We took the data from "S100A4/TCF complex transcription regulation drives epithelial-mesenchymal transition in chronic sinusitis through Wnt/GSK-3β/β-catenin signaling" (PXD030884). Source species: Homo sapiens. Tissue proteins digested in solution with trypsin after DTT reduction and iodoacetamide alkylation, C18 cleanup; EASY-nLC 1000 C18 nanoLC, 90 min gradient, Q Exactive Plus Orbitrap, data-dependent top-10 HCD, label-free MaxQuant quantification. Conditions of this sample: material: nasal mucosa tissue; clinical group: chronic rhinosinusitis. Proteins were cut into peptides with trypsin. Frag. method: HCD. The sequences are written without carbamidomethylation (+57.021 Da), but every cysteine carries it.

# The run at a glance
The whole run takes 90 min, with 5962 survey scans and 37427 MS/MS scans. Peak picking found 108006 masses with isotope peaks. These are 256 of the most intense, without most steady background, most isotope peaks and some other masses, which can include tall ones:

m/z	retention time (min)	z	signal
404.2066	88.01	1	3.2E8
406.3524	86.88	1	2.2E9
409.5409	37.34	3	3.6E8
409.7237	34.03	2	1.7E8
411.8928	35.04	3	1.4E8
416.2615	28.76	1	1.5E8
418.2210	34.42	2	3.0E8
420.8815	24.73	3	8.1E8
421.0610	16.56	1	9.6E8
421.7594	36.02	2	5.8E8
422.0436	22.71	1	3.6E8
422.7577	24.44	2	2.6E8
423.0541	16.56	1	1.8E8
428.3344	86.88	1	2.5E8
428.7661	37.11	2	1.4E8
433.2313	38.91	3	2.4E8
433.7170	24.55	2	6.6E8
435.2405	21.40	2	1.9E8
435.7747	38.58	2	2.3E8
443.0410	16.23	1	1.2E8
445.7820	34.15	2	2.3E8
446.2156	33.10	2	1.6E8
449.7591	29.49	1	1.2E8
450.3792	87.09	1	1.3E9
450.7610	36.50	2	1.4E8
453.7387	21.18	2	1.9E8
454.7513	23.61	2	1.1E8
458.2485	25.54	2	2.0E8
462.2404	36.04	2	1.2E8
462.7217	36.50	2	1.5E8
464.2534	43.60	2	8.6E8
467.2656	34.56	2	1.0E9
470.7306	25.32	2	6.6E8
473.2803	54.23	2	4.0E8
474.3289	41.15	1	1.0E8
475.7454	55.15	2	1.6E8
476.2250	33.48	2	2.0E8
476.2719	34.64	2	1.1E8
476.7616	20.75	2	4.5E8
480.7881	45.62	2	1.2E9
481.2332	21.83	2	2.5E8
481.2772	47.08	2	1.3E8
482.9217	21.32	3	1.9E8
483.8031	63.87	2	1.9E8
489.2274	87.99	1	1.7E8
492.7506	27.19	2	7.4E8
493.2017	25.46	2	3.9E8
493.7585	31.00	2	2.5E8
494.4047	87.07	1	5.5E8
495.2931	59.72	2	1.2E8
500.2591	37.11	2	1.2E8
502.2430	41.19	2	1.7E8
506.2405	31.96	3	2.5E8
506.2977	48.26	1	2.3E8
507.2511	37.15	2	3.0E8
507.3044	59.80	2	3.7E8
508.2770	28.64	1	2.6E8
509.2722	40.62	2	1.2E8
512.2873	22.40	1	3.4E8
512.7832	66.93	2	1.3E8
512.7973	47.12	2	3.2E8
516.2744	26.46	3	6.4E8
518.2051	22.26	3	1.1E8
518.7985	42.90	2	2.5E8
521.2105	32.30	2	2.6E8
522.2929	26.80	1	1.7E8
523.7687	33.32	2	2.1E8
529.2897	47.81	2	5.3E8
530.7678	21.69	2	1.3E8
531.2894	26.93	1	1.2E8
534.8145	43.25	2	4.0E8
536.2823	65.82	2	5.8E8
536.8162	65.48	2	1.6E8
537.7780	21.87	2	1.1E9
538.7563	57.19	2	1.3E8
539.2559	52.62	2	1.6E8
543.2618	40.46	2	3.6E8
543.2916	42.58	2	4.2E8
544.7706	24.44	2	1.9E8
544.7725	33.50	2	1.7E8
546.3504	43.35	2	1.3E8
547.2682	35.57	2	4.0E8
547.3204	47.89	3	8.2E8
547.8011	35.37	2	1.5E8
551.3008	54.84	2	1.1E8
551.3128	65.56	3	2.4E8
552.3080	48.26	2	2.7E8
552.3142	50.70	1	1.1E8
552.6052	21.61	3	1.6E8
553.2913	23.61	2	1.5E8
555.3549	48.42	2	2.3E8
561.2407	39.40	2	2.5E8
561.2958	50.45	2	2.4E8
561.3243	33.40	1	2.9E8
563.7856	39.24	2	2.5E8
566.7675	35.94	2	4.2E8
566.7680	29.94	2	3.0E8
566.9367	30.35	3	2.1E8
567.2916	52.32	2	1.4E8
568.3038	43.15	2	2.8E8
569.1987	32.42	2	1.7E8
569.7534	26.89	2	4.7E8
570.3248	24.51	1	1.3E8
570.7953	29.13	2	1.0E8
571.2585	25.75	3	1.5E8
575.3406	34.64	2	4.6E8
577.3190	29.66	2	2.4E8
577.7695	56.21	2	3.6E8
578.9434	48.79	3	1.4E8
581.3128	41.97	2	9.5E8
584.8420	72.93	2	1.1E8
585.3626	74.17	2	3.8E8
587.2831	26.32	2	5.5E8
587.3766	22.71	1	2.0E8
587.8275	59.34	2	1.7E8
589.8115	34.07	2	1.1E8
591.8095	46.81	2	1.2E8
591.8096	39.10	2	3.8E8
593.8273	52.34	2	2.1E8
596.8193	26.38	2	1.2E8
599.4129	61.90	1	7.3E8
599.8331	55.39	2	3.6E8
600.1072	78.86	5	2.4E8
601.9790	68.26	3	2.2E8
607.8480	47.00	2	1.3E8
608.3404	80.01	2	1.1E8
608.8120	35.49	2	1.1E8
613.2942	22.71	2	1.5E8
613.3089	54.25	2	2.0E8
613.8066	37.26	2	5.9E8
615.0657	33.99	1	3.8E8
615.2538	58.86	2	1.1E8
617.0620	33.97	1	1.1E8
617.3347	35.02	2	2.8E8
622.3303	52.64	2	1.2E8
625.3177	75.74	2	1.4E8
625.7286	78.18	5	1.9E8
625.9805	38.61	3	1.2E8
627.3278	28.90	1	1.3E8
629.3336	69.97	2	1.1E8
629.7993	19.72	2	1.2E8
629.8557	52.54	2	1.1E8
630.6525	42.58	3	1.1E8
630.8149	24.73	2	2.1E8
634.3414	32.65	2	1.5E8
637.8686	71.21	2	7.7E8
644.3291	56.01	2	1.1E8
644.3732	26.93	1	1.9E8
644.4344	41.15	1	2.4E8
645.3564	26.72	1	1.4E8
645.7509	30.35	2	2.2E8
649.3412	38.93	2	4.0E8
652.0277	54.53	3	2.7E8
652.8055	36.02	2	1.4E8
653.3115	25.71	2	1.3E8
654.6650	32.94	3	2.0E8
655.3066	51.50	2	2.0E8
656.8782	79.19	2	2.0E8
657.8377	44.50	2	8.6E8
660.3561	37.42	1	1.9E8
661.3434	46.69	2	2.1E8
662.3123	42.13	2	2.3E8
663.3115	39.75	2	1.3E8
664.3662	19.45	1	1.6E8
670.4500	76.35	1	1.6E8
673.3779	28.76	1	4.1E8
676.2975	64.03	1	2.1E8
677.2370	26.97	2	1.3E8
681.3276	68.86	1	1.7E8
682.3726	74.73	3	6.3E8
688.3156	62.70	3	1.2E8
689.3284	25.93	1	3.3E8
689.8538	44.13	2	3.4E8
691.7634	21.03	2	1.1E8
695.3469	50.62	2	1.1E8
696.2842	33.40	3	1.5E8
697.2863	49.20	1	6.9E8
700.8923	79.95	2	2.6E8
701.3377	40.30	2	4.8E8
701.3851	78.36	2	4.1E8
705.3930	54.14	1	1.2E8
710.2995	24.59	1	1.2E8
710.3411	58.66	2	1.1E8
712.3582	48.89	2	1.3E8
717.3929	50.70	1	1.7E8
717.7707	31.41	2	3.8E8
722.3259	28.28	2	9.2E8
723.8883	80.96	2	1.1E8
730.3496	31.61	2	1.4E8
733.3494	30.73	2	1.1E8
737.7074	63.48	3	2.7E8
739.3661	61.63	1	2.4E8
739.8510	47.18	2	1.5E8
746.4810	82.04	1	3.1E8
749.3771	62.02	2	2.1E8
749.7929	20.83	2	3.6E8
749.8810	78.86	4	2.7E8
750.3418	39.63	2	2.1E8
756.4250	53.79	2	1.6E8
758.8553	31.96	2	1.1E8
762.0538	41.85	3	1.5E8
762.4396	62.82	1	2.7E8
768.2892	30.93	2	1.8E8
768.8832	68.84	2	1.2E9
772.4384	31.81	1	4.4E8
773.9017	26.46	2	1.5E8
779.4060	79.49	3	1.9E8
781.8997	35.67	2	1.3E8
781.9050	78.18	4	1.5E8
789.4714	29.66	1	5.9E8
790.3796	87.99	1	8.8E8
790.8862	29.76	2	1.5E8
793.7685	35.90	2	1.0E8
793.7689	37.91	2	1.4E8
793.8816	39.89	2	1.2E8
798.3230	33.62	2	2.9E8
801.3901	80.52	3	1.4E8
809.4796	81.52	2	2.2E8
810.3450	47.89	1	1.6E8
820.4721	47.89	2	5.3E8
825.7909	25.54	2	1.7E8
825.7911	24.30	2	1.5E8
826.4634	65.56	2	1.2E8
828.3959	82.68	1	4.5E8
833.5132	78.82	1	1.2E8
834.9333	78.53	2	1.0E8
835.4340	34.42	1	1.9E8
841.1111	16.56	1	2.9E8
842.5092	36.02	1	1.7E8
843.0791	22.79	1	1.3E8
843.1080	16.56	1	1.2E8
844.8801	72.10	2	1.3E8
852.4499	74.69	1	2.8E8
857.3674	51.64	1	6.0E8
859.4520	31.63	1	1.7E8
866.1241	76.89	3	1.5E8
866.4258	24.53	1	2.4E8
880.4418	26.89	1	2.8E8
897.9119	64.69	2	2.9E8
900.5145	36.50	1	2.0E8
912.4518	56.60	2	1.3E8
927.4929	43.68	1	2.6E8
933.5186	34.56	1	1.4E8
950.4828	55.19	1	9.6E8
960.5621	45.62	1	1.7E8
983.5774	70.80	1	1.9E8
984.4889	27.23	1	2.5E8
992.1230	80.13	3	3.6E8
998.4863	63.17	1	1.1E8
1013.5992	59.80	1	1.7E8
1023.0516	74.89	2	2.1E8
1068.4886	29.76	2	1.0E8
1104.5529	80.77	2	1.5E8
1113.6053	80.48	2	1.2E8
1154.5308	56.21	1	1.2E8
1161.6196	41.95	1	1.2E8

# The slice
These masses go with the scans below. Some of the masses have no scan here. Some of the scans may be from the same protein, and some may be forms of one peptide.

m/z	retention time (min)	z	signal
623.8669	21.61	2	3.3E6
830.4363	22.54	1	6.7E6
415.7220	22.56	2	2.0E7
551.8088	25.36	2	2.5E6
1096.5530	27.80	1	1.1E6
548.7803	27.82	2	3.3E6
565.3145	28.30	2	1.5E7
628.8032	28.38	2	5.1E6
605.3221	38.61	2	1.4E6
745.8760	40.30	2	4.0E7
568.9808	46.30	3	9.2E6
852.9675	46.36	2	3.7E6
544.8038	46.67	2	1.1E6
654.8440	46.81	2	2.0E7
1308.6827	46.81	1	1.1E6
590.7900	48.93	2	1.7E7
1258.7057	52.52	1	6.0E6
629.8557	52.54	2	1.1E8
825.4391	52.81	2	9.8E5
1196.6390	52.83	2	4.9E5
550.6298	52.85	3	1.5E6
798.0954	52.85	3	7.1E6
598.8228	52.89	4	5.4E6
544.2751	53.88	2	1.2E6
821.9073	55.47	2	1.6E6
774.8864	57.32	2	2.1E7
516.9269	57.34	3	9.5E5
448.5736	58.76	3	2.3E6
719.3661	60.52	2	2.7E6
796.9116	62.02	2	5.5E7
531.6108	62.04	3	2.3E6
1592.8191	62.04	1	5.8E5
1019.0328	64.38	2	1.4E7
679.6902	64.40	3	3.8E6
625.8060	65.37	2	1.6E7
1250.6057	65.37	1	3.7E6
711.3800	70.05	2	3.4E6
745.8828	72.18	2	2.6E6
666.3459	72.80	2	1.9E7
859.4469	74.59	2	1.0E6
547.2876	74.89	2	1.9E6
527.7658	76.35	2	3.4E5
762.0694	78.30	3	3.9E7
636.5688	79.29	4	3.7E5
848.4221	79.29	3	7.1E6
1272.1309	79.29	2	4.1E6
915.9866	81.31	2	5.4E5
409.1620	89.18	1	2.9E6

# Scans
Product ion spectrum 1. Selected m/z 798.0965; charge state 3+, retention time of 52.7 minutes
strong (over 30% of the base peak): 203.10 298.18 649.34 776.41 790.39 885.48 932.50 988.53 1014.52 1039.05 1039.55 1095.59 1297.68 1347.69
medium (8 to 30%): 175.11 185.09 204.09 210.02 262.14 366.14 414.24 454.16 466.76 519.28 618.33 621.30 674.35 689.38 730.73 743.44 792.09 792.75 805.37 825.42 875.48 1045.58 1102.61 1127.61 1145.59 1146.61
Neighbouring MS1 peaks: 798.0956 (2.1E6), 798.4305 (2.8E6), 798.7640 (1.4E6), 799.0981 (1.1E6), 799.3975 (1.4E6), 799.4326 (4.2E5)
Peak annotations: 262.14 [y2+ +DK], 519.28 [y4+ +KE], 689.38 [y6+ +AV], 776.41 [y7+ +S], 875.48 [y8+ +V], 932.50 [y9+ +G], 466.76 [y9++], 1045.58 [y10+ +I], 1102.61 [y11+ +G], 825.42 [y16++], 988.53 [y19++ +GLR], 1039.05 [y20++ +T], 1095.59 [y21++ +L], 730.73 [y21+++], 203.10 [b2+ +TT], 743.44 [b7+], 1127.61 [b11+], 1347.69 [b13+ +YG], 674.35 [b13++], 185.09 [b2-H2O+], 298.18 [b3-H2O+], 175.11 [a2+], 792.09 [precursor-H2O+++], 1039.55 [y20++ isotope]
First choice: TTLTGLRPGTEYGIGVSAVKEDK
Confidence: 0.99
Could also be: -
Protein: Tenascin (TNC, P24821)

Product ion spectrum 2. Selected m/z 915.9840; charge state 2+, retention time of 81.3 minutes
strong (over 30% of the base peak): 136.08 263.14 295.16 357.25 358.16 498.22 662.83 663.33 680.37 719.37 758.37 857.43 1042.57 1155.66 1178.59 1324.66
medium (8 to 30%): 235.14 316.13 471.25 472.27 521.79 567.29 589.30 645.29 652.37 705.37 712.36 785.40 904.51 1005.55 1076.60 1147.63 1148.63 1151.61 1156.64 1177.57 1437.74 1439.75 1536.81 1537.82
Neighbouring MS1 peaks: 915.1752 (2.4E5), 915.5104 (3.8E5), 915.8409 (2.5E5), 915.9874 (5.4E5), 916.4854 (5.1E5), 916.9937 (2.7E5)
Peak annotations: 295.16 [y2+ +YL], 1151.61 [y10+], 567.29 [b6+], 680.37 [b7+ +L], 1177.57 [b12+], 589.30 [b12++], 1324.66 [b13+ +F], 662.83 [b13++], 1437.74 [b14+ +I], 719.37 [b14++], 1536.81 [b15+ +V], 652.37 [a7+], 498.22 [int PPSTD], 645.29 [int PPSTDF], 136.08 [immonium Y], 663.33 [b13++ isotope], 1537.82 [b15+ isotope]
First choice: TAHISGLPPSTDFIVYL
Confidence: 0.80
Could also be: -
Protein: Tenascin (TNC, P24821), if the peptide is right

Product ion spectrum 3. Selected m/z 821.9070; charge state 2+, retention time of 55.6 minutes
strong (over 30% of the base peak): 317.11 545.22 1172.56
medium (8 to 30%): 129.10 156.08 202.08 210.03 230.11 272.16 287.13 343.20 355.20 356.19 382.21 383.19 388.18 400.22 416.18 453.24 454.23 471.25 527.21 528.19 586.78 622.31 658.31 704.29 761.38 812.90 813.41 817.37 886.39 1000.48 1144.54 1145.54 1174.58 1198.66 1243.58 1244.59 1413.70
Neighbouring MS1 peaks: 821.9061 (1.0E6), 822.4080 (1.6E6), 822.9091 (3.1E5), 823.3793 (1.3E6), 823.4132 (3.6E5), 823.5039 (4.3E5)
Peak annotations: 156.08 [y1+ +H], 356.19 [y3+ +SL], 761.38 [y6+ +YEI], 1172.56 [y10+], 586.78 [y10++], 1243.58 [y11+ +A], 622.31 [y11++], 1413.70 [y13+ +GL], 230.11 [b2+ +QT], 287.13 [b3+ +G], 400.22 [b4+ +L], 471.25 [b5+ +A], 1000.48 [y8-H2O+], 382.21 [b4-H2O+], 383.19 [b4-NH3+], 453.24 [b5-H2O+], 454.23 [b5-NH3+], 812.90 [precursor-H2O++], 272.16 [int TGL], 343.20 [int TGLA], 704.29 [int PGQEYE], 813.41 [precursor-H2O++ isotope], 1244.59 [y11+ isotope]
First choice: QTGLAPGQEYEISLH
Confidence: 0.99
Could also be: -
Protein: Tenascin (TNC, P24821)

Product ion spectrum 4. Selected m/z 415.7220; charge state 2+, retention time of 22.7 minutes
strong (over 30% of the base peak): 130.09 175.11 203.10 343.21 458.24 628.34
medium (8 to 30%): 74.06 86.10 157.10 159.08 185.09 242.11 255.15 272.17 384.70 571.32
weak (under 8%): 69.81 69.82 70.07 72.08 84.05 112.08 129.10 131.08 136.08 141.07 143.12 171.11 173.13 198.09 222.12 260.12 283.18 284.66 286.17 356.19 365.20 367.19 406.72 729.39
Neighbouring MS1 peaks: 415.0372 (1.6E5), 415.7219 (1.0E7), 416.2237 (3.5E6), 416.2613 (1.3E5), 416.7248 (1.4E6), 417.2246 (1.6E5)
Peak annotations: 272.17 [y2+ +PR], 343.21 [y3+ +A], 458.24 [y4+ +D], 571.32 [y5+ +L], 286.17 [y5++], 628.34 [y6+ +G], 729.39 [y7+ +T], 365.20 [y7++], 203.10 [b2+ +TT], 260.12 [b3+ +G], 255.15 [y2-NH3+], 356.19 [y7-H2O++], 185.09 [b2-H2O+], 242.11 [b3-H2O+], 74.06 [a1+], 175.11 [a2+], 406.72 [precursor-H2O++], 131.08 [int TG-CO], 141.07 [int TG-H2O], 143.12 [int GL-CO], 159.08 [int TG], 171.11 [int GL], 70.07 [immonium P], 86.10 [immonium L/I]
First choice: TTGLDAPR
Confidence: 0.99
Could also be: -
Protein: Tenascin (TNC, P24821)

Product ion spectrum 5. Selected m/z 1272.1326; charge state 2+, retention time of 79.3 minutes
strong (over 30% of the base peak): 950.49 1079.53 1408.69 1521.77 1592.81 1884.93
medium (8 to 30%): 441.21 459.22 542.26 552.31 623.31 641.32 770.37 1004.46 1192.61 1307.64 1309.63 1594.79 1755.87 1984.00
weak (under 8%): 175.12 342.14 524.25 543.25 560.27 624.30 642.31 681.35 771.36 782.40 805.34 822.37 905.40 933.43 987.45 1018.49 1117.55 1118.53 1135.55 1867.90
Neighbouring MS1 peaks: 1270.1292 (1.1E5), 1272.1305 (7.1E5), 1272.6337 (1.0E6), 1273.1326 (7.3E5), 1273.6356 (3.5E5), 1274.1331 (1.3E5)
Peak annotations: 175.12 [y1+ +R], 552.31 [y4+ +YTL], 681.35 [y5+ +E], 782.40 [y6+ +T], 950.49 [y8+ +PA], 1079.53 [y9+ +E], 1192.61 [y10+ +L], 1307.64 [y11+ +D], 1408.69 [y12+ +T], 1521.77 [y13+ +L], 1592.81 [y14+ +A], 1755.87 [y15+ +Y], 1884.93 [y16+ +E], 1984.00 [y17+ +V], 459.22 [b5+], 560.27 [b6+ +T], 1135.55 [b11+], 1867.90 [y16-NH3+], 441.21 [b5-H2O+], 542.26 [b6-H2O+], 641.32 [b7-H2O+], 642.31 [b7-NH3+], 770.37 [b8-H2O+], 771.36 [b8-NH3+], 933.43 [b9-H2O+], 1004.46 [b10-H2O+], 1117.55 [b11-H2O+], 1118.53 [b11-NH3+]
First choice: TVSGNTVEYALTDLEPATEYTLR
Confidence: 0.99
Could also be: -
Protein: Tenascin (TNC, P24821)

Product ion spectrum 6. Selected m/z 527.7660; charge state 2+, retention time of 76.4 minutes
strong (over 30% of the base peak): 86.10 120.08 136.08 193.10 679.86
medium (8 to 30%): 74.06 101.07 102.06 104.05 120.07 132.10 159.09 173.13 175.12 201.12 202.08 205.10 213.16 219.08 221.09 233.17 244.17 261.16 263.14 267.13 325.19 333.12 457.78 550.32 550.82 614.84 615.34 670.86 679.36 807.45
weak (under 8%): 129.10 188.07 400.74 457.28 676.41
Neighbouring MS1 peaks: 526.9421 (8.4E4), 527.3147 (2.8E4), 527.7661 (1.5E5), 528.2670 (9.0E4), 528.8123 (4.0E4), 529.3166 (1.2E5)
Peak annotations: 120.07 [y1+ +T], 267.13 [y2+ +F], 202.08 [b2+ +SN], 333.12 [b3+ +M], 102.06 [y1-H2O+], 74.06 [immonium T], 86.10 [immonium L/I], 101.07 [immonium Q], 104.05 [immonium M], 120.08 [immonium F]
First choice: SNMIQTIFT
Confidence: 0.45
Could also be: -
Protein: Tenascin (TNC, P24821), if the peptide is right

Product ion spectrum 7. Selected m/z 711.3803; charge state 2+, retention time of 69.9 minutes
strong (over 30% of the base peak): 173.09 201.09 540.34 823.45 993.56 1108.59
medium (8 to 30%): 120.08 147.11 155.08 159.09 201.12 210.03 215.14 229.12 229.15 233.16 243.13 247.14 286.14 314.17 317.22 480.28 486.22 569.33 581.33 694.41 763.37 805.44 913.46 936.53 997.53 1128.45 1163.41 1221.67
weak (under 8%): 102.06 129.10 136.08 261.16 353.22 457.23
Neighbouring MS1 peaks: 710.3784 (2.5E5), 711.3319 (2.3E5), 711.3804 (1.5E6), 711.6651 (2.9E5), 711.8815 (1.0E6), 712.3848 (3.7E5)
Peak annotations: 147.11 [y1+ +K], 317.22 [y3+ +GI], 480.28 [y4+ +Y], 581.33 [y5+ +T], 694.41 [y6+ +L], 823.45 [y7+ +E], 936.53 [y8+ +I], 993.56 [y9+ +G], 1108.59 [y10+ +D], 1221.67 [y11+ +I], 201.09 [b2+ +AE], 314.17 [b3+ +I], 486.22 [b5+ +DG], 129.10 [y1-H2O+], 805.44 [y7-H2O+], 173.09 [a2+], 201.12 [int ID-CO], 215.14 [int LT], 229.12 [int ID], 243.13 [int EI], 286.14 [int IDG], 102.06 [immonium E], 136.08 [immonium Y]
First choice: AEIDGIELTYGIK
Confidence: 0.99
Could also be: -
Protein: Tenascin (TNC, P24821)

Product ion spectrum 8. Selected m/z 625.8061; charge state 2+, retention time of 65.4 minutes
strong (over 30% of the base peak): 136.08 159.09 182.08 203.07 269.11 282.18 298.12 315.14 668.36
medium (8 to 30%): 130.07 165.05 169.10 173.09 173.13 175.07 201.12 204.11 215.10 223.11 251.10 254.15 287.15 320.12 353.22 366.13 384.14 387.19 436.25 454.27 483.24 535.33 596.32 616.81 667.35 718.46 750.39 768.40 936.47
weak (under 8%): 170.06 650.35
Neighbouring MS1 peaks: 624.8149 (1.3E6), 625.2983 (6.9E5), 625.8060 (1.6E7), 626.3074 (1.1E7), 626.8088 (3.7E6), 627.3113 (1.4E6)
Peak annotations: 182.08 [y1+ +Y], 269.11 [y2+ +S], 384.14 [y3+ +D], 936.47 [y9+], 315.14 [b2+ +WQ], 483.24 [b4+ +PA], 596.32 [b5+ +I], 667.35 [b6+ +A], 768.40 [b7+ +T], 251.10 [y2-H2O+], 366.13 [y3-H2O+], 298.12 [b2-NH3+], 750.39 [b7-H2O+], 287.15 [a2+], 169.10 [int PA], 173.09 [int AT], 173.13 [int TV-CO], 175.07 [int DS-CO], 201.12 [int TV], 203.07 [int DS], 215.10 [int VD], 282.18 [int PAI], 353.22 [int PAIA], 387.19 [int ATVD], 454.27 [int PAIAT], 136.08 [immonium Y], 159.09 [immonium W]
First choice: WQPAIATVDSY
Confidence: 0.99
Could also be: -
Protein: Tenascin (TNC, P24821)

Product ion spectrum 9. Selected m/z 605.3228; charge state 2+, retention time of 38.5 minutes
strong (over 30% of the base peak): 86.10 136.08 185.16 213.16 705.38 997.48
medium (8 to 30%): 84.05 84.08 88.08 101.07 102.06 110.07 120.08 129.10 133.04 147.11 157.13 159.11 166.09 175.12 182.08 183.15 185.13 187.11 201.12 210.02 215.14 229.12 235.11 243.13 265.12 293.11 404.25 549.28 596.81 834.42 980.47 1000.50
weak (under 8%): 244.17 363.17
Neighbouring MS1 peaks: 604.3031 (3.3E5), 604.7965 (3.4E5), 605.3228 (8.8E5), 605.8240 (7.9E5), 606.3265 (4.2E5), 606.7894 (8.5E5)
Peak annotations: 147.11 [y1+ +K], 404.25 [y4+ +GTV], 705.38 [y7+ +SVD], 834.42 [y8+ +E], 997.48 [y9+ +Y], 213.16 [b2+ +LV], 129.10 [y1-H2O+], 185.16 [a2+], 596.81 [precursor-NH3++], 159.11 [int SV-CO], 187.11 [int SV], 201.12 [int TV], 265.12 [int YE-CO], 293.11 [int YE], 84.05 [immonium E-H2O], 84.08 [immonium K-NH3], 86.10 [immonium L/I], 102.06 [immonium E], 136.08 [immonium Y]
First choice: LVYESVDGTVK
Confidence: 0.99
Could also be: -
Protein: Tenascin (TNC, P24821)

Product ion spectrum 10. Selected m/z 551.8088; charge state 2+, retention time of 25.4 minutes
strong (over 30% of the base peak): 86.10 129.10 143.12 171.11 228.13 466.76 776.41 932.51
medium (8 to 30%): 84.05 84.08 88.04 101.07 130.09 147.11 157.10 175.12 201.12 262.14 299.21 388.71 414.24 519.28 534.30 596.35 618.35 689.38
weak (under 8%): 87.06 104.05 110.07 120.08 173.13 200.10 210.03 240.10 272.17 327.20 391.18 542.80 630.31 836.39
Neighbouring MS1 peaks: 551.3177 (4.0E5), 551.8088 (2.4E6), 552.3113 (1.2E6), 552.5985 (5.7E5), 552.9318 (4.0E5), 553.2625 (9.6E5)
Against scan 1, the neutral mass is about 1289.66 Da lighter. Shared peaks include scan 1's y2+, y4+, y6+, y7+, y9+ and y9++.
Peak annotations: 147.11 [y1+ +K], 262.14 [y2+ +D], 391.18 [y3+ +E], 519.28 [y4+ +K], 618.35 [y5+ +V], 689.38 [y6+ +A], 776.41 [y7+ +S], 388.71 [y7++], 932.51 [y9+ +GV], 466.76 [y9++], 171.11 [b2+ +GI], 228.13 [b3+ +G], 327.20 [b4+ +V], 414.24 [b5+ +S], 129.10 [y1-H2O+], 130.09 [y1-NH3+], 143.12 [a2+], 299.21 [a4+], 542.80 [precursor-H2O++], 157.10 [int GV], 84.05 [immonium E-H2O], 84.08 [immonium K-NH3], 86.10 [immonium L/I], 88.04 [immonium D]
First choice: GIGVSAVKEDK
Confidence: 0.99
Could also be: -
Protein: Tenascin (TNC, P24821)

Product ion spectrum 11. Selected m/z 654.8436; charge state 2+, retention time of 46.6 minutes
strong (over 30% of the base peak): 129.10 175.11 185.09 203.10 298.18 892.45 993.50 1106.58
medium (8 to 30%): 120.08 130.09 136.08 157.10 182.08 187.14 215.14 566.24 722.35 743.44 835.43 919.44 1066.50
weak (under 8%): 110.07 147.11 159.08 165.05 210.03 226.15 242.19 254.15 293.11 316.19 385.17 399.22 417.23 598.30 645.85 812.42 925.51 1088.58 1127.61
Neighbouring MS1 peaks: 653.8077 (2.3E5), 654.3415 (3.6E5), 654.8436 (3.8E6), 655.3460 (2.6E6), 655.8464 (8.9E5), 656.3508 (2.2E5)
Compared with scan 1, the neutral mass is about 1083.60 Da lighter. Shared peaks include that scan's b2+, b7+ and b11+.
Peak annotations: 182.08 [y1+ +Y], 566.24 [y5+], 722.35 [y6+ +R], 835.43 [y7+ +L], 892.45 [y8+ +G], 993.50 [y9+ +T], 1106.58 [y10+ +L], 203.10 [b2+ +TT], 316.19 [b3+ +L], 417.23 [b4+ +T], 743.44 [b7+ +GLR], 1127.61 [b11+], 293.11 [y2-H2O+], 1088.58 [y10-H2O+], 185.09 [b2-H2O+], 298.18 [b3-H2O+], 399.22 [b4-H2O+], 175.11 [a2+], 159.08 [int TG], 187.14 [int TL-CO], 215.14 [int TL], 385.17 [int PGTE], 136.08 [immonium Y]
First choice: TTLTGLRPGTEY
Confidence: 0.99
Could also be: -
Protein: Tenascin (TNC, P24821)

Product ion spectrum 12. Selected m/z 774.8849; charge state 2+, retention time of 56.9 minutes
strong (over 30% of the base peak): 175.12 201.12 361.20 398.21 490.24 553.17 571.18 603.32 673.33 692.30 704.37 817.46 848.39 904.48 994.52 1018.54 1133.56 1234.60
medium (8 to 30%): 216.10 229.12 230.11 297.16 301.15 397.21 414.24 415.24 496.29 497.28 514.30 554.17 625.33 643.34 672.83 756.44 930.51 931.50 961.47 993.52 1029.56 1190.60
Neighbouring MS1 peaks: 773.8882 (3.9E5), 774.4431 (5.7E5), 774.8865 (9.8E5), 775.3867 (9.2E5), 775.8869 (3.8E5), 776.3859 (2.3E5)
Peak annotations: 175.12 [y1+ +R], 361.20 [y2+ +W], 490.24 [y3+ +E], 603.32 [y4+ +L], 704.37 [y5+ +T], 817.46 [y6+ +I], 904.48 [y7+ +S], 1018.54 [y8+ +N], 1133.56 [y9+ +D], 1234.60 [y10+ +T], 672.83 [y11-H2O++], 673.33 [y11-NH3++], 297.16 [b3-H2O+], 398.21 [b4-H2O+], 201.12 [int SI], 216.10 [int SQ], 230.11 [int QT]
First choice: VSQTDNSITLEWR
Confidence: 0.99
Could also be: -
Protein: Tenascin (TNC, P24821)

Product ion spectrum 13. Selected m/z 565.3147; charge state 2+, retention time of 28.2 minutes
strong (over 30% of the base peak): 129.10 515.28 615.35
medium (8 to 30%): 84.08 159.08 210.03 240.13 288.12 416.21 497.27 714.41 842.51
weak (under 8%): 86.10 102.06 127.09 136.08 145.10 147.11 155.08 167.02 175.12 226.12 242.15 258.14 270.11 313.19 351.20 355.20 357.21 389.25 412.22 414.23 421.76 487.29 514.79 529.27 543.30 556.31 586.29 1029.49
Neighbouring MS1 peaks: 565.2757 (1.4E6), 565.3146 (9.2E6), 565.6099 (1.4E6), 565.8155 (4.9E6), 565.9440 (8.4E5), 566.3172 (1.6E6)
Peak annotations: 175.12 [y1+ +R], 389.25 [y3+ +IT], 615.35 [y5+ +PE], 714.41 [y6+ +V], 842.51 [y7+ +K], 421.76 [y7++], 514.79 [y9++ +GE], 159.08 [b2+ +TG], 288.12 [b3+ +E], 416.21 [b4+ +K], 515.28 [b5+ +V], 258.14 [b5++], 270.11 [b3-H2O+], 497.27 [b5-H2O+], 487.29 [a5+], 556.31 [precursor-H2O++], 357.21 [int EKV], 414.23 [int GEKV], 84.08 [immonium K-NH3], 86.10 [immonium L/I], 102.06 [immonium E]
First choice: TGEKVPEITR
Confidence: 0.99
Could also be: -
Protein: Tenascin (TNC, P24821)

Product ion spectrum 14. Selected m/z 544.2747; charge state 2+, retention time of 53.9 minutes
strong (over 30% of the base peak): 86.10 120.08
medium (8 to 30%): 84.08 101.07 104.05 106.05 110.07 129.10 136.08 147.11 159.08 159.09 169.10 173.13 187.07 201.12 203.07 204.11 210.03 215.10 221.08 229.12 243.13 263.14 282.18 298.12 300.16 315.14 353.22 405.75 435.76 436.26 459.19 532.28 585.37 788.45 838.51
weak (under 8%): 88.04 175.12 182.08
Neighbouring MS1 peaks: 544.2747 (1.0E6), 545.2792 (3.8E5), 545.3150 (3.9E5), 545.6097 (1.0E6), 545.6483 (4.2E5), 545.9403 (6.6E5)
Against scan 8, the neutral mass is about 163.06 Da lighter. Recurring here: that scan's b2+. Moved by the same mass: that scan's y2+ to 106.05 (y1+ here), y3+ to 221.08 (y2+ here).
Peak annotations: 106.05 [y1+ +S], 221.08 [y2+ +D], 315.14 [b2+ +WQ], 88.04 [y1-H2O+], 203.07 [y2-H2O+], 298.12 [b2-NH3+], 282.18 [int PAI], 353.22 [int PAIA], 86.10 [immonium L/I], 101.07 [immonium Q], 159.09 [immonium W]
First choice: WQPAIATVDS
Confidence: 0.60
Could also be: -
Protein: Tenascin (TNC, P24821), if the peptide is right

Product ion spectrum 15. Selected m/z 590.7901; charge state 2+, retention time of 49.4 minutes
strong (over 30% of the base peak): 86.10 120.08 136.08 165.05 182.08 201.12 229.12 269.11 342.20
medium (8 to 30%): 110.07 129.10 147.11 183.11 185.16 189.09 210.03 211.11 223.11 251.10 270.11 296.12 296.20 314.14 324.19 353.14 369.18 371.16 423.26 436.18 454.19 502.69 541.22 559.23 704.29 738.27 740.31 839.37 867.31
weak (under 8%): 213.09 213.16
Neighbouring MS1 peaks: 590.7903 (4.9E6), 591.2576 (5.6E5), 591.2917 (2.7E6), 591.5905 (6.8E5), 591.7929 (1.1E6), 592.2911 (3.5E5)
Peak annotations: 182.08 [y1+ +Y], 269.11 [y2+ +S], 740.31 [y7+], 839.37 [y8+ +V], 229.12 [b2+ +EV], 342.20 [b3+ +I], 251.10 [y2-H2O+], 211.11 [b2-H2O+], 324.19 [b3-H2O+], 423.26 [b4-H2O+], 201.12 [a2+], 185.16 [int VI-CO], 189.09 [int TS], 213.09 [int PD], 213.16 [int VI], 296.12 [int PDT-H2O], 314.14 [int PDT], 369.18 [int VGPD], 371.16 [int GPDT], 86.10 [immonium L/I], 136.08 [immonium Y]
First choice: EVIVGPDTTSY
Confidence: 0.99
Could also be: -
Protein: Tenascin (TNC, P24821)

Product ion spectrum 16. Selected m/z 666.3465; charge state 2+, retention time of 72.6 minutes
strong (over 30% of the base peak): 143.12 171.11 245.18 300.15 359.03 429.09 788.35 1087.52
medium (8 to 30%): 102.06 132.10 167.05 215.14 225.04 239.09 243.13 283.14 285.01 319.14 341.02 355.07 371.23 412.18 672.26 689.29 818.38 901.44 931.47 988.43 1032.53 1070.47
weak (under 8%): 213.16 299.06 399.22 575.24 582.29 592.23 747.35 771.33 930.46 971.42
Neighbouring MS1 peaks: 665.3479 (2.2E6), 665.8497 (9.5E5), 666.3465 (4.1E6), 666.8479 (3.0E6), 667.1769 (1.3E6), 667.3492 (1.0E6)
Peak annotations: 132.10 [y1+ +L], 245.18 [y2+ +L], 1032.53 [y9+], 171.11 [b2+ +GL], 300.15 [b3+ +E], 582.29 [b6+ +PGQ], 988.43 [b9+ +EYN], 1070.47 [b10-NH3+], 143.12 [a2+], 283.14 [int PGQ], 412.18 [int EPGQ], 689.29 [int PGQEYN], 102.06 [immonium E]
First choice: GLEPGQEYNVLL
Confidence: 0.99
Could also be: -
Protein: Tenascin (TNC, P24821)

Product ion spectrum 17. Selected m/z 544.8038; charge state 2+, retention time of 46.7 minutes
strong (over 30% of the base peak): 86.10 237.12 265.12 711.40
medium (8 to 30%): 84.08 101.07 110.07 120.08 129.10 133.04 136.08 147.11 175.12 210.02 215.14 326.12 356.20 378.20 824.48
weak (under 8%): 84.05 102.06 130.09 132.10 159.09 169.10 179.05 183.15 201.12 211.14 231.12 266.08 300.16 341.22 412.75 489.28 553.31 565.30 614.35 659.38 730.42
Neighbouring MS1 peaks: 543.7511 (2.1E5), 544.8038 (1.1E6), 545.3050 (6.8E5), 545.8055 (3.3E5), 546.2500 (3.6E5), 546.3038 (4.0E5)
Peak annotations: 147.11 [y1+ +K], 614.35 [y6+], 711.40 [y7+ +P], 356.20 [y7++], 824.48 [y8+ +L], 412.75 [y8++], 265.12 [b2+ +TY], 378.20 [b3+ +L], 129.10 [y1-H2O+], 130.09 [y1-NH3+], 237.12 [a2+], 169.10 [int PA], 183.15 [int LP-CO], 211.14 [int LP], 300.16 [int EGL], 565.30 [int PAPEGL], 84.05 [immonium E-H2O], 84.08 [immonium K-NH3], 86.10 [immonium L/I], 102.06 [immonium E], 136.08 [immonium Y]
First choice: TYLPAPEGLK
Confidence: 0.70
Could also be: -
Protein: Tenascin (TNC, P24821), if the peptide is right

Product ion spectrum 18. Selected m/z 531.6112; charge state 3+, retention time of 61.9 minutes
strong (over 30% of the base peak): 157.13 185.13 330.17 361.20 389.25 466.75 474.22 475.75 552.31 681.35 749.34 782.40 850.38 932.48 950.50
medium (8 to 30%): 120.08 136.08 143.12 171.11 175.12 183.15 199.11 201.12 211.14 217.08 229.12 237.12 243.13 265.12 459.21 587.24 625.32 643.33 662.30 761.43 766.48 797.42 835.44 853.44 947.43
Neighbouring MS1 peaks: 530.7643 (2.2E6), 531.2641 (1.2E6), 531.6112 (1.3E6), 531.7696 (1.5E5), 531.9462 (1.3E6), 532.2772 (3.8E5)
Relative to scan 5, the neutral mass is about 950.44 Da lighter. The peaks in common include scan 5's y1+, y4+, y5+, y6+ and y8+.
Peak annotations: 175.12 [y1+ +R], 389.25 [y3+ +TL], 552.31 [y4+ +Y], 681.35 [y5+ +E], 782.40 [y6+ +T], 853.44 [y7+ +A], 950.50 [y8+ +P], 475.75 [y8++], 185.13 [b2+ +AL], 643.33 [b6+], 835.44 [y7-H2O+], 932.48 [y8-H2O+], 466.75 [y8-H2O++], 625.32 [b6-H2O+], 157.13 [a2+], 201.12 [int DL-CO], 217.08 [int TD], 229.12 [int DL], 237.12 [int YT-CO], 243.13 [int LE], 265.12 [int YT], 330.17 [int LTD], 459.21 [int TDLE], 136.08 [immonium Y]
First choice: ALTDLEPATEYTLR
Confidence: 0.99
Could also be: -
Protein: Tenascin (TNC, P24821)

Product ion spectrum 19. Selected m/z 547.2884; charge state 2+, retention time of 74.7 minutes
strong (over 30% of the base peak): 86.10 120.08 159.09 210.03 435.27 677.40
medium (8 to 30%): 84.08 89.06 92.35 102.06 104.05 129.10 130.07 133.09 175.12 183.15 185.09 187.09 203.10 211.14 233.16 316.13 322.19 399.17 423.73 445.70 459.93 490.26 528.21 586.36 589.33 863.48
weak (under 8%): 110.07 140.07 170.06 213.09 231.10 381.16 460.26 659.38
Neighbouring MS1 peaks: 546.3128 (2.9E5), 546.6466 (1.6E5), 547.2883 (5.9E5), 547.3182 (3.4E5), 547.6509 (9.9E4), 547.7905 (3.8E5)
Peak annotations: 175.12 [y1+ +R], 322.19 [y2+ +F], 435.27 [y3+ +I], 677.40 [y5+ +EI], 863.48 [y6+ +W], 231.10 [b2+ +ET], 659.38 [y5-H2O+], 423.73 [y6-NH3++], 213.09 [b2-H2O+], 399.17 [b3-H2O+], 528.21 [b4-H2O+], 102.06 [a1+], 203.10 [a2+], 316.13 [int WE], 86.10 [immonium L/I], 120.08 [immonium F], 159.09 [immonium W]
First choice: ETWEIIFR
Confidence: 0.99
Could also be: -
Protein: Tenascin (TNC, P24821)

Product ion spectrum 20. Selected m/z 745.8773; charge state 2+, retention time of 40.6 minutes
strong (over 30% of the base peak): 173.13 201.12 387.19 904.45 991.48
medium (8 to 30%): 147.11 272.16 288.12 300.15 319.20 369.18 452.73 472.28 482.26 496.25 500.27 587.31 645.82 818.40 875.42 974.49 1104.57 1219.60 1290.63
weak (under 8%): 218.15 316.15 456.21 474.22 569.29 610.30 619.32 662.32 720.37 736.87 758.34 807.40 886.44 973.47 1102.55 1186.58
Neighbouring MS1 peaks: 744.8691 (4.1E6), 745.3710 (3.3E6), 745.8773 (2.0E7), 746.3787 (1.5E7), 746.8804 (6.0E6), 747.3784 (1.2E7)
Peak annotations: 147.11 [y1+ +K], 218.15 [y2+ +A], 319.20 [y3+ +T], 482.26 [y4+ +Y], 619.32 [y5+ +H], 720.37 [y6+ +T], 807.40 [y7+ +S], 904.45 [y8+ +P], 452.73 [y8++], 991.48 [y9+ +S], 496.25 [y9++], 1104.57 [y10+ +L], 1219.60 [y11+ +D], 610.30 [y11++], 1290.63 [y12+ +A], 645.82 [y12++], 201.12 [b2+ +SL], 272.16 [b3+ +A], 387.19 [b4+ +D], 500.27 [b5+ +L], 587.31 [b6+ +S], 886.44 [y8-H2O+], 973.47 [y9-H2O+], 369.18 [b4-H2O+], 569.29 [b6-H2O+], 173.13 [a2+], 472.28 [a5+], 736.87 [precursor-H2O++], 300.15 [int LAD], 316.15 [int DLS]
First choice: SLADLSPSTHYTAK
Confidence: 0.99
Could also be: -
Protein: Tenascin (TNC, P24821)

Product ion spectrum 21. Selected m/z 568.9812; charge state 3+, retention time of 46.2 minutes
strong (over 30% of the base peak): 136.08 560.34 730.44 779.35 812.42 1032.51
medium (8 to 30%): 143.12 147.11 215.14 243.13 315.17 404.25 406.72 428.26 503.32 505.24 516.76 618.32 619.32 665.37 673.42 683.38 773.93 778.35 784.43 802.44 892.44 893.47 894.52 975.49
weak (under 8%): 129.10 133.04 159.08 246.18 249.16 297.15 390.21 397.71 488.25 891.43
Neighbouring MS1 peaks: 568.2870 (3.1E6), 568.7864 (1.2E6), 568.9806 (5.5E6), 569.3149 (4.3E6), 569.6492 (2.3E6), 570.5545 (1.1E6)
Peak annotations: 147.11 [y1+ +K], 246.18 [y2+ +V], 404.25 [y4+ +SA], 503.32 [y5+ +V], 560.34 [y6+ +G], 673.42 [y7+ +I], 730.44 [y8+ +G], 773.93 [y15++], 802.44 [y16++ +G], 159.08 [b2+ +TG], 428.26 [b4+ +LR], 683.38 [b7+ +PGT], 812.42 [b8+ +E], 406.72 [b8++], 975.49 [b9+ +Y], 488.25 [b9++], 1032.51 [b10+ +G], 516.76 [b10++], 129.10 [y1-H2O+], 665.37 [b7-H2O+], 397.71 [b8-H2O++], 784.43 [a8+], 315.17 [int GVSA], 136.08 [immonium Y]
First choice: TGLRPGTEYGIGVSAVK
Confidence: 0.99
Could also be: -
Protein: Tenascin (TNC, P24821)

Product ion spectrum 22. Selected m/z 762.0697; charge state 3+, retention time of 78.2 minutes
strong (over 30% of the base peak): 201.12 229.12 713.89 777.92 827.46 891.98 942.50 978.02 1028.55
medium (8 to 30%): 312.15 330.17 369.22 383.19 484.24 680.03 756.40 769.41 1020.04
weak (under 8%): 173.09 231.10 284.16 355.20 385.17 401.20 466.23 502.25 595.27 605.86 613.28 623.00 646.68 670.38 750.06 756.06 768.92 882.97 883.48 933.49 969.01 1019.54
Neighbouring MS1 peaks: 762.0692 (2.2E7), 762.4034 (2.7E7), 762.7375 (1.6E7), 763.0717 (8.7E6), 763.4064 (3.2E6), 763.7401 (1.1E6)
Peak annotations: 369.22 [y3+ +PPR], 605.86 [y10++], 670.38 [y11++ +E], 713.89 [y12++ +S], 777.92 [y13++ +Q], 827.46 [y14++ +V], 891.98 [y15++ +E], 942.50 [y16++ +T], 978.02 [y17++ +A], 1028.55 [y18++ +T], 229.12 [b2+ +DL], 330.17 [b3+ +T], 401.20 [b4+ +A], 502.25 [b5+ +T], 768.92 [y13-H2O++], 769.41 [y13-NH3++], 882.97 [y15-H2O++], 933.49 [y16-H2O++], 969.01 [y17-H2O++], 1019.54 [y18-H2O++], 312.15 [b3-H2O+], 383.19 [b4-H2O+], 484.24 [b5-H2O+], 613.28 [b6-H2O+], 201.12 [a2+], 756.06 [precursor-H2O+++], 756.40 [precursor-NH3+++], 173.09 [int TA], 231.10 [int TE], 883.48 [y15-H2O++ isotope], 1020.04 [y18-H2O++ isotope]
First choice: DLTATEVQSETALLTWRPPR
Confidence: 0.99
Could also be: -
Protein: Tenascin (TNC, P24821)

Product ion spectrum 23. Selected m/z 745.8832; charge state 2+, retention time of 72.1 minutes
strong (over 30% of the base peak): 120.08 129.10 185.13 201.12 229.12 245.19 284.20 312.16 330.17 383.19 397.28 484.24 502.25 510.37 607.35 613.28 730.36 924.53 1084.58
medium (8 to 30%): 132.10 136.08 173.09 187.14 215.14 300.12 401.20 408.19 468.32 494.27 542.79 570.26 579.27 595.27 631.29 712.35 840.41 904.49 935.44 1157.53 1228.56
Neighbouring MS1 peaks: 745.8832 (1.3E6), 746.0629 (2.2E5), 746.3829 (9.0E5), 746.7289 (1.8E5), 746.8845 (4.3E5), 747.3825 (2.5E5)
Compared with scan 22, the neutral mass is about 793.44 Da lighter. Shared peaks include scan 22's b2+, b3+, b4+ and b5+.
Peak annotations: 132.10 [y1+ +L], 245.19 [y2+ +L], 229.12 [b2+ +DL], 330.17 [b3+ +T], 401.20 [b4+ +A], 502.25 [b5+ +T], 631.29 [b6+ +E], 730.36 [b7+ +V], 312.16 [b3-H2O+], 383.19 [b4-H2O+], 484.24 [b5-H2O+], 613.28 [b6-H2O+], 712.35 [b7-H2O+], 840.41 [b8-H2O+], 1157.53 [b11-H2O+], 1228.56 [b12-H2O+], 201.12 [a2+], 173.09 [int TA], 185.13 [int AL], 187.14 [int LT-CO], 215.14 [int LT]
First choice: DLTATEVQSETALL
Confidence: 0.99
Could also be: -
Protein: Tenascin (TNC, P24821)

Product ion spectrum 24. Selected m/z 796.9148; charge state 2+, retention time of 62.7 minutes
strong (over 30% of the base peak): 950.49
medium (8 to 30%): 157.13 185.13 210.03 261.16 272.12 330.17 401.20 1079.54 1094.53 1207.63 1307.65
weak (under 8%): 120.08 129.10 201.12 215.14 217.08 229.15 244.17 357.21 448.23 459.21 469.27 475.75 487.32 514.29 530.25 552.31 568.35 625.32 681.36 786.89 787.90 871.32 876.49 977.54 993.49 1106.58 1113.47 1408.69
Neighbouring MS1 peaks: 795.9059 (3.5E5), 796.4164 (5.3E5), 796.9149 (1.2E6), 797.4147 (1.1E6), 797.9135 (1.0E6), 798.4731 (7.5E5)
Same neutral mass as scan 18, at another charge. Recurring here: that scan's b2+, y4+, y5+, y8+ and y8++.
Peak annotations: 552.31 [y4+], 681.36 [y5+ +E], 950.49 [y8+ +PAT], 475.75 [y8++], 1079.54 [y9+ +E], 1307.65 [y11+ +DL], 1408.69 [y12+ +T], 185.13 [b2+ +AL], 401.20 [b4+ +TD], 514.29 [b5+ +L], 625.32 [b6-H2O+], 157.13 [a2+], 787.90 [precursor-H2O++], 215.14 [int LT], 217.08 [int TD], 330.17 [int LTD], 459.21 [int TDLE]
First choice: ALTDLEPATEYTLR
Confidence: 0.99
Could also be: -
Protein: Tenascin (TNC, P24821)

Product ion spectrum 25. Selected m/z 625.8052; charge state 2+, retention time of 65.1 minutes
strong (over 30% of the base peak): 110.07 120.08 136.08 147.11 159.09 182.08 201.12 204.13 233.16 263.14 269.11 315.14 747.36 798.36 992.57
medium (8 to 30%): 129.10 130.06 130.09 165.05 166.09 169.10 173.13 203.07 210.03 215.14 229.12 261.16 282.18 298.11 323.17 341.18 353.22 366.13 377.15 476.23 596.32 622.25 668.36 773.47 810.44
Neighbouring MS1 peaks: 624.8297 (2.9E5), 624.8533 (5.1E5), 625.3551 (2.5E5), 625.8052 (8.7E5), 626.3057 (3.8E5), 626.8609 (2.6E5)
Same precursor as scan 8 and at about the same time. The peaks in common include that scan's b2+, b5+, y1+ and y2+.
Peak annotations: 182.08 [y1+ +Y], 269.11 [y2+ +S], 315.14 [b2+ +WQ], 596.32 [b5+ +PAI], 366.13 [y3-H2O+], 298.11 [b2-NH3+], 282.18 [int PAI], 353.22 [int PAIA], 136.08 [immonium Y], 159.09 [immonium W]
First choice: WQPAIATVDSY
Confidence: 0.80
Could also be: -
Protein: Tenascin (TNC, P24821), if the peptide is right

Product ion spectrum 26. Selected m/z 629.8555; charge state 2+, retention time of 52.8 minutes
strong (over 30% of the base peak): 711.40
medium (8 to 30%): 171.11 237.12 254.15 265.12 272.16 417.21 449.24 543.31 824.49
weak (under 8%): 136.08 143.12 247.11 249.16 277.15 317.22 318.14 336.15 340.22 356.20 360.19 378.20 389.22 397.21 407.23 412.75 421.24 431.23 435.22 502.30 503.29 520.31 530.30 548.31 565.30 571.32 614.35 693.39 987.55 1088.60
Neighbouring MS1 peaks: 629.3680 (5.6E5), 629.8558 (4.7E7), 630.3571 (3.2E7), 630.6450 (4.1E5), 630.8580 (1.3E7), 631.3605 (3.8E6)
Peak annotations: 317.22 [y3+ +GLK], 543.31 [y5+ +PE], 614.35 [y6+ +A], 711.40 [y7+ +P], 356.20 [y7++], 824.49 [y8+ +L], 412.75 [y8++], 987.55 [y9+ +Y], 1088.60 [y10+ +T], 171.11 [b2+ +VA], 272.16 [b3+ +T], 435.22 [b4+ +Y], 548.31 [b5+ +L], 693.39 [y7-H2O+], 571.32 [y11-H2O++], 254.15 [b3-H2O+], 417.21 [b4-H2O+], 530.30 [b5-H2O+], 143.12 [a2+], 407.23 [a4+], 520.31 [a5+], 237.12 [int TY-CO], 247.11 [int TY-H2O], 249.16 [int YL-CO], 265.12 [int TY], 277.15 [int YL], 318.14 [int ATY-H2O], 336.15 [int ATY], 360.19 [int TYL-H2O], 378.20 [int TYL], 397.21 [int PEGL], 449.24 [int ATYL], 565.30 [int PAPEGL], 136.08 [immonium Y]
First choice: VATYLPAPEGLK
Confidence: 0.99
Could also be: -
Protein: Tenascin (TNC, P24821)

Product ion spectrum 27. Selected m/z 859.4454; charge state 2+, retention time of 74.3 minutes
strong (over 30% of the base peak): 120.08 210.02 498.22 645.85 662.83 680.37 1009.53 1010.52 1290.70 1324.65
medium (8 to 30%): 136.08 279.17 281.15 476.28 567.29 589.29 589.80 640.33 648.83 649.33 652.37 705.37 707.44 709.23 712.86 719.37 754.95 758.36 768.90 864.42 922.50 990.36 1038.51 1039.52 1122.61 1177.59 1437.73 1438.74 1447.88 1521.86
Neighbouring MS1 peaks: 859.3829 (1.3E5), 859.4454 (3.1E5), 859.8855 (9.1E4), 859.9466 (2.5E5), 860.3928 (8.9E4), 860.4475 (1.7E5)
Peak annotations: 281.15 [y2+ +VY], 1038.51 [y9+], 567.29 [b6+], 680.37 [b7+ +L], 589.29 [b12++], 1324.65 [b13+ +F], 662.83 [b13++], 1437.73 [b14+ +I], 719.37 [b14++], 768.90 [b15++ +V], 498.22 [int PPSTD], 120.08 [immonium F], 136.08 [immonium Y], 589.80 [b12++ isotope], 1039.52 [y9+ isotope], 1438.74 [b14+ isotope]
First choice: TAHISGLPPSTDFIVY
Confidence: 0.85
Could also be: -
Protein: Tenascin (TNC, P24821)

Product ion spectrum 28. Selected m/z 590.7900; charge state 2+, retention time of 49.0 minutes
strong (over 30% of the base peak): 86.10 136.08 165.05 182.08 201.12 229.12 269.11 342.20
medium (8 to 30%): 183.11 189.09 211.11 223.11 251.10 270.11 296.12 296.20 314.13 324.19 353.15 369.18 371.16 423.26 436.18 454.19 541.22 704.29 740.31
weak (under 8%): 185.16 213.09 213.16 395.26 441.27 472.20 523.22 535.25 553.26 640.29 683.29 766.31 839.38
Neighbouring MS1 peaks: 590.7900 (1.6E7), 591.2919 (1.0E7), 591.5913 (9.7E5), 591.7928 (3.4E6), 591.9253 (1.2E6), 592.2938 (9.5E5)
Same precursor as scan 15 and at about the same time. Shared peaks include that scan's b2+, b3+, y1+, y2+, y7+ and y8+.
Peak annotations: 182.08 [y1+ +Y], 269.11 [y2+ +S], 683.29 [y6+], 740.31 [y7+ +G], 839.38 [y8+ +V], 229.12 [b2+ +EV], 342.20 [b3+ +I], 441.27 [b4+ +V], 251.10 [y2-H2O+], 211.11 [b2-H2O+], 324.19 [b3-H2O+], 423.26 [b4-H2O+], 201.12 [a2+], 185.16 [int VI-CO], 189.09 [int TS], 213.09 [int PD], 213.16 [int VI], 296.12 [int PDT-H2O], 314.13 [int PDT], 369.18 [int VGPD], 371.16 [int GPDT], 86.10 [immonium L/I], 136.08 [immonium Y]
First choice: EVIVGPDTTSY
Confidence: 0.99
Could also be: -
Protein: Tenascin (TNC, P24821)

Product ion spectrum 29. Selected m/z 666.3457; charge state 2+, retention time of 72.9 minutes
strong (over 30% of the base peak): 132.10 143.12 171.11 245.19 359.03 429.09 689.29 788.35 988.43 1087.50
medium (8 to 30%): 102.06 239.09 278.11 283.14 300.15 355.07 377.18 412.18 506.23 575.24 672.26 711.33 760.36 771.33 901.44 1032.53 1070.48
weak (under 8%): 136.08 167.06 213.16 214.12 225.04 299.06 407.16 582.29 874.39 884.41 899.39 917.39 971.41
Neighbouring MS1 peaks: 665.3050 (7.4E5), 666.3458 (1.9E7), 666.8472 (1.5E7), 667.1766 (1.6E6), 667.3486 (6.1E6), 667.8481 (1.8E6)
Same precursor as scan 16 and at about the same time. Shared peaks include that scan's b2+, b3+, b6+, b9+, y1+, y2+ and y9+.
Peak annotations: 132.10 [y1+ +L], 245.19 [y2+ +L], 1032.53 [y9+], 171.11 [b2+ +GL], 300.15 [b3+ +E], 582.29 [b6+ +PGQ], 711.33 [b7+ +E], 874.39 [b8+ +Y], 988.43 [b9+ +N], 1087.50 [b10+ +V], 971.41 [b9-NH3+], 1070.48 [b10-NH3+], 143.12 [a2+], 213.16 [int VL], 214.12 [int NV], 278.11 [int YN], 283.14 [int PGQ], 377.18 [int YNV], 407.16 [int EYN], 412.18 [int EPGQ], 506.23 [int EYNV], 575.24 [int PGQEY], 689.29 [int PGQEYN], 102.06 [immonium E], 136.08 [immonium Y]
First choice: GLEPGQEYNVLL
Confidence: 0.99
Could also be: -
Protein: Tenascin (TNC, P24821)

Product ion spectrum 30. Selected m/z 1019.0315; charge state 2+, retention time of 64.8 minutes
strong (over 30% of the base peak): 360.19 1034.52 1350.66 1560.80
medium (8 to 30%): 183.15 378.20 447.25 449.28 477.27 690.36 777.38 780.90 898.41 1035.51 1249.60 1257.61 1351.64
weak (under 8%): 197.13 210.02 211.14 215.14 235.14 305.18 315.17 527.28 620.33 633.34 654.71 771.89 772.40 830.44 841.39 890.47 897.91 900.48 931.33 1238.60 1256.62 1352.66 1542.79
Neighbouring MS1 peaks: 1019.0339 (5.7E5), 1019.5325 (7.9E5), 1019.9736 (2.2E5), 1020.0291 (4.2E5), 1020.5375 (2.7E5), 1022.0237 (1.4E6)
Peak annotations: 305.18 [y3+ +GTK], 620.33 [y6+ +TVD], 1034.52 [y10+], 1249.60 [y13+ +GGT], 1350.66 [y14+ +T], 1560.80 [y16+ +PI], 780.90 [y16++], 830.44 [y17++ +V], 215.14 [b2+ +IT], 378.20 [b3+ +Y], 477.27 [b4+ +V], 1542.79 [y16-H2O+], 771.89 [y16-H2O++], 772.40 [y16-NH3++], 197.13 [b2-H2O+], 360.19 [b3-H2O+], 449.28 [a4+], 183.15 [int PI-CO], 211.14 [int PI], 527.28 [int PITGGT]
First choice: ITYVPITGGTPSMVTVDGTK
Confidence: 0.90
Could also be: -
Protein: Tenascin (TNC, P24821)

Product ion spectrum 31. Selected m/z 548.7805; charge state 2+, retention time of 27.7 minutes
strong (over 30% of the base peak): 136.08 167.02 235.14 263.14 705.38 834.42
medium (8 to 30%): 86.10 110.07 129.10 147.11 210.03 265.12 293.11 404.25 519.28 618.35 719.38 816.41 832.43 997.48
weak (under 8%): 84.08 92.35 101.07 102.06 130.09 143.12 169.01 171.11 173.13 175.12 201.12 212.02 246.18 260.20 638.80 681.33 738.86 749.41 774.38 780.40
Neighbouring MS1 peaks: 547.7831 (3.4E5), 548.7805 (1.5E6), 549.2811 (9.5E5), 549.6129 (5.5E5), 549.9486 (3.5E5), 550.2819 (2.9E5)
Relative to scan 9, this peptide measures about 113.08 Da lighter. The peaks in common include that scan's y1+, y4+, y7+, y8+ and y9+.
Peak annotations: 147.11 [y1+ +K], 246.18 [y2+ +V], 404.25 [y4+ +GT], 519.28 [y5+ +D], 618.35 [y6+ +V], 705.38 [y7+ +S], 834.42 [y8+ +E], 997.48 [y9+ +Y], 263.14 [b2+ +VY], 129.10 [y1-H2O+], 130.09 [y1-NH3+], 816.41 [y8-H2O+], 235.14 [a2+], 173.13 [int TV-CO], 201.12 [int TV], 265.12 [int YE-CO], 293.11 [int YE], 84.08 [immonium K-NH3], 102.06 [immonium E], 136.08 [immonium Y]
First choice: VYESVDGTVK
Confidence: 0.99
Could also be: -
Protein: Tenascin (TNC, P24821)

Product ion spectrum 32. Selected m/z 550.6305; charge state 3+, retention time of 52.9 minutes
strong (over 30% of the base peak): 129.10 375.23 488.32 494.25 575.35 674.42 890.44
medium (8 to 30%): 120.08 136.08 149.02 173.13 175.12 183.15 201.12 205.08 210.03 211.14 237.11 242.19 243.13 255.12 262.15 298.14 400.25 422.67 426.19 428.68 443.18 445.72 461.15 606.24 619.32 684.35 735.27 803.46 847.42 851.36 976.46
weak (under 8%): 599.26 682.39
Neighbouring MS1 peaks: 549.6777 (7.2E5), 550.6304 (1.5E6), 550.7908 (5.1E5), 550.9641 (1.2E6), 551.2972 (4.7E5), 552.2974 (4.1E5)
Peak annotations: 175.12 [y1+ +R], 262.15 [y2+ +S], 375.23 [y3+ +I], 488.32 [y4+ +L], 575.35 [y5+ +S], 674.42 [y6+ +V], 803.46 [y7+ +E], 242.19 [b2+ +LK], 684.35 [b6+], 847.42 [b7+ +Y], 976.46 [b8+ +E], 173.13 [int SL-CO], 201.12 [int SL], 443.18 [int PDTE], 606.24 [int PDTEY], 136.08 [immonium Y]
First choice: LKPDTEYEVSLISR
Confidence: 0.98
Could also be: -
Protein: Tenascin (TNC, P24821)

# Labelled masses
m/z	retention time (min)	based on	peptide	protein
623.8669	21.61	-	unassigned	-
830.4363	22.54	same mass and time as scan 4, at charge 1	TTGLDAPR	TNC
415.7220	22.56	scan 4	TTGLDAPR	TNC
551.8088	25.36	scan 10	GIGVSAVKEDK	TNC
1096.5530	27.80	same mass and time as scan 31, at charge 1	VYESVDGTVK	TNC
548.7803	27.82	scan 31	VYESVDGTVK	TNC
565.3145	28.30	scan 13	TGEKVPEITR	TNC
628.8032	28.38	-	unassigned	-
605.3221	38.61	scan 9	LVYESVDGTVK	TNC
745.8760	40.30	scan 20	SLADLSPSTHYTAK	TNC
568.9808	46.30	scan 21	TGLRPGTEYGIGVSAVK	TNC
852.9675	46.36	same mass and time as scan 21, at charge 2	TGLRPGTEYGIGVSAVK	TNC
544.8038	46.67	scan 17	TYLPAPEGLK (uncertain)	TNC, if the peptide is right
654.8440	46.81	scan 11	TTLTGLRPGTEY	TNC
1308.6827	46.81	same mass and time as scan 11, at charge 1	TTLTGLRPGTEY	TNC
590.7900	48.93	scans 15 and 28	EVIVGPDTTSY	TNC
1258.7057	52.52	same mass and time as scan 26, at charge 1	VATYLPAPEGLK	TNC
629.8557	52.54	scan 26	VATYLPAPEGLK	TNC
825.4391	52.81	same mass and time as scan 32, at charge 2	LKPDTEYEVSLISR	TNC
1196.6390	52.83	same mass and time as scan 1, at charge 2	TTLTGLRPGTEYGIGVSAVKEDK	TNC
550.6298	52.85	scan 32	LKPDTEYEVSLISR	TNC
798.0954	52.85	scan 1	TTLTGLRPGTEYGIGVSAVKEDK	TNC
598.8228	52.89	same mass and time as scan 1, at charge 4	TTLTGLRPGTEYGIGVSAVKEDK	TNC
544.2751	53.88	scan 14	WQPAIATVDS (uncertain)	TNC, if the peptide is right
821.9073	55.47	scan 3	QTGLAPGQEYEISLH	TNC
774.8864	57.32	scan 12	VSQTDNSITLEWR	TNC
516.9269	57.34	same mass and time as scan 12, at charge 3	VSQTDNSITLEWR	TNC
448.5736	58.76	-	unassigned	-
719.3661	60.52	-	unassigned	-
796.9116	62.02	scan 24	ALTDLEPATEYTLR	TNC
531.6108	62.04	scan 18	ALTDLEPATEYTLR	TNC
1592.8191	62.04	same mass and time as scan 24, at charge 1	ALTDLEPATEYTLR	TNC
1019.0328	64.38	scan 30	ITYVPITGGTPSMVTVDGTK	TNC
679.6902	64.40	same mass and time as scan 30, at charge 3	ITYVPITGGTPSMVTVDGTK	TNC
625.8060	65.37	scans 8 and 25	WQPAIATVDSY	TNC
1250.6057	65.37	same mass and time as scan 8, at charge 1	WQPAIATVDSY	TNC
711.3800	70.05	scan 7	AEIDGIELTYGIK	TNC
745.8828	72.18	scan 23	DLTATEVQSETALL	TNC
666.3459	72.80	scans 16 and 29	GLEPGQEYNVLL	TNC
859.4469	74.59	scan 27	TAHISGLPPSTDFIVY	TNC
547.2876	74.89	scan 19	ETWEIIFR	TNC
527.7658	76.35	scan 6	SNMIQTIFT (only a guess)	TNC, if the peptide is right
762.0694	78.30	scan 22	DLTATEVQSETALLTWRPPR	TNC
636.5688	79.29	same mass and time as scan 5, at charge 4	TVSGNTVEYALTDLEPATEYTLR	TNC
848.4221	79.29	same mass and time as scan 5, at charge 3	TVSGNTVEYALTDLEPATEYTLR	TNC
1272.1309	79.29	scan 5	TVSGNTVEYALTDLEPATEYTLR	TNC
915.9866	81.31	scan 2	TAHISGLPPSTDFIVYL (uncertain)	TNC, if the peptide is right
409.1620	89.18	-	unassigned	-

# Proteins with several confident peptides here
- Scans 1, 3, 4, 5, 7, 8, 9, 10, 11, 12, 13, 15, 16, 18, 19, 20, 21, 22, 23, 24, 26, 27, 28, 29, 30, 31 and 32: 24 peptides of Tenascin (TNC, P24821). These scans cover residues 708-719, 740-747, 770-784, 828-840, 863-876, 890-897, 902-914, 950-972, 1042-1053, 1492-1507, 1742-1761, 1819-1829, 1834-1866, 1892-1911 and 1919-1954 of its 2201 residues. Scans 2, 6, 14, 17 and 25 may belong here too.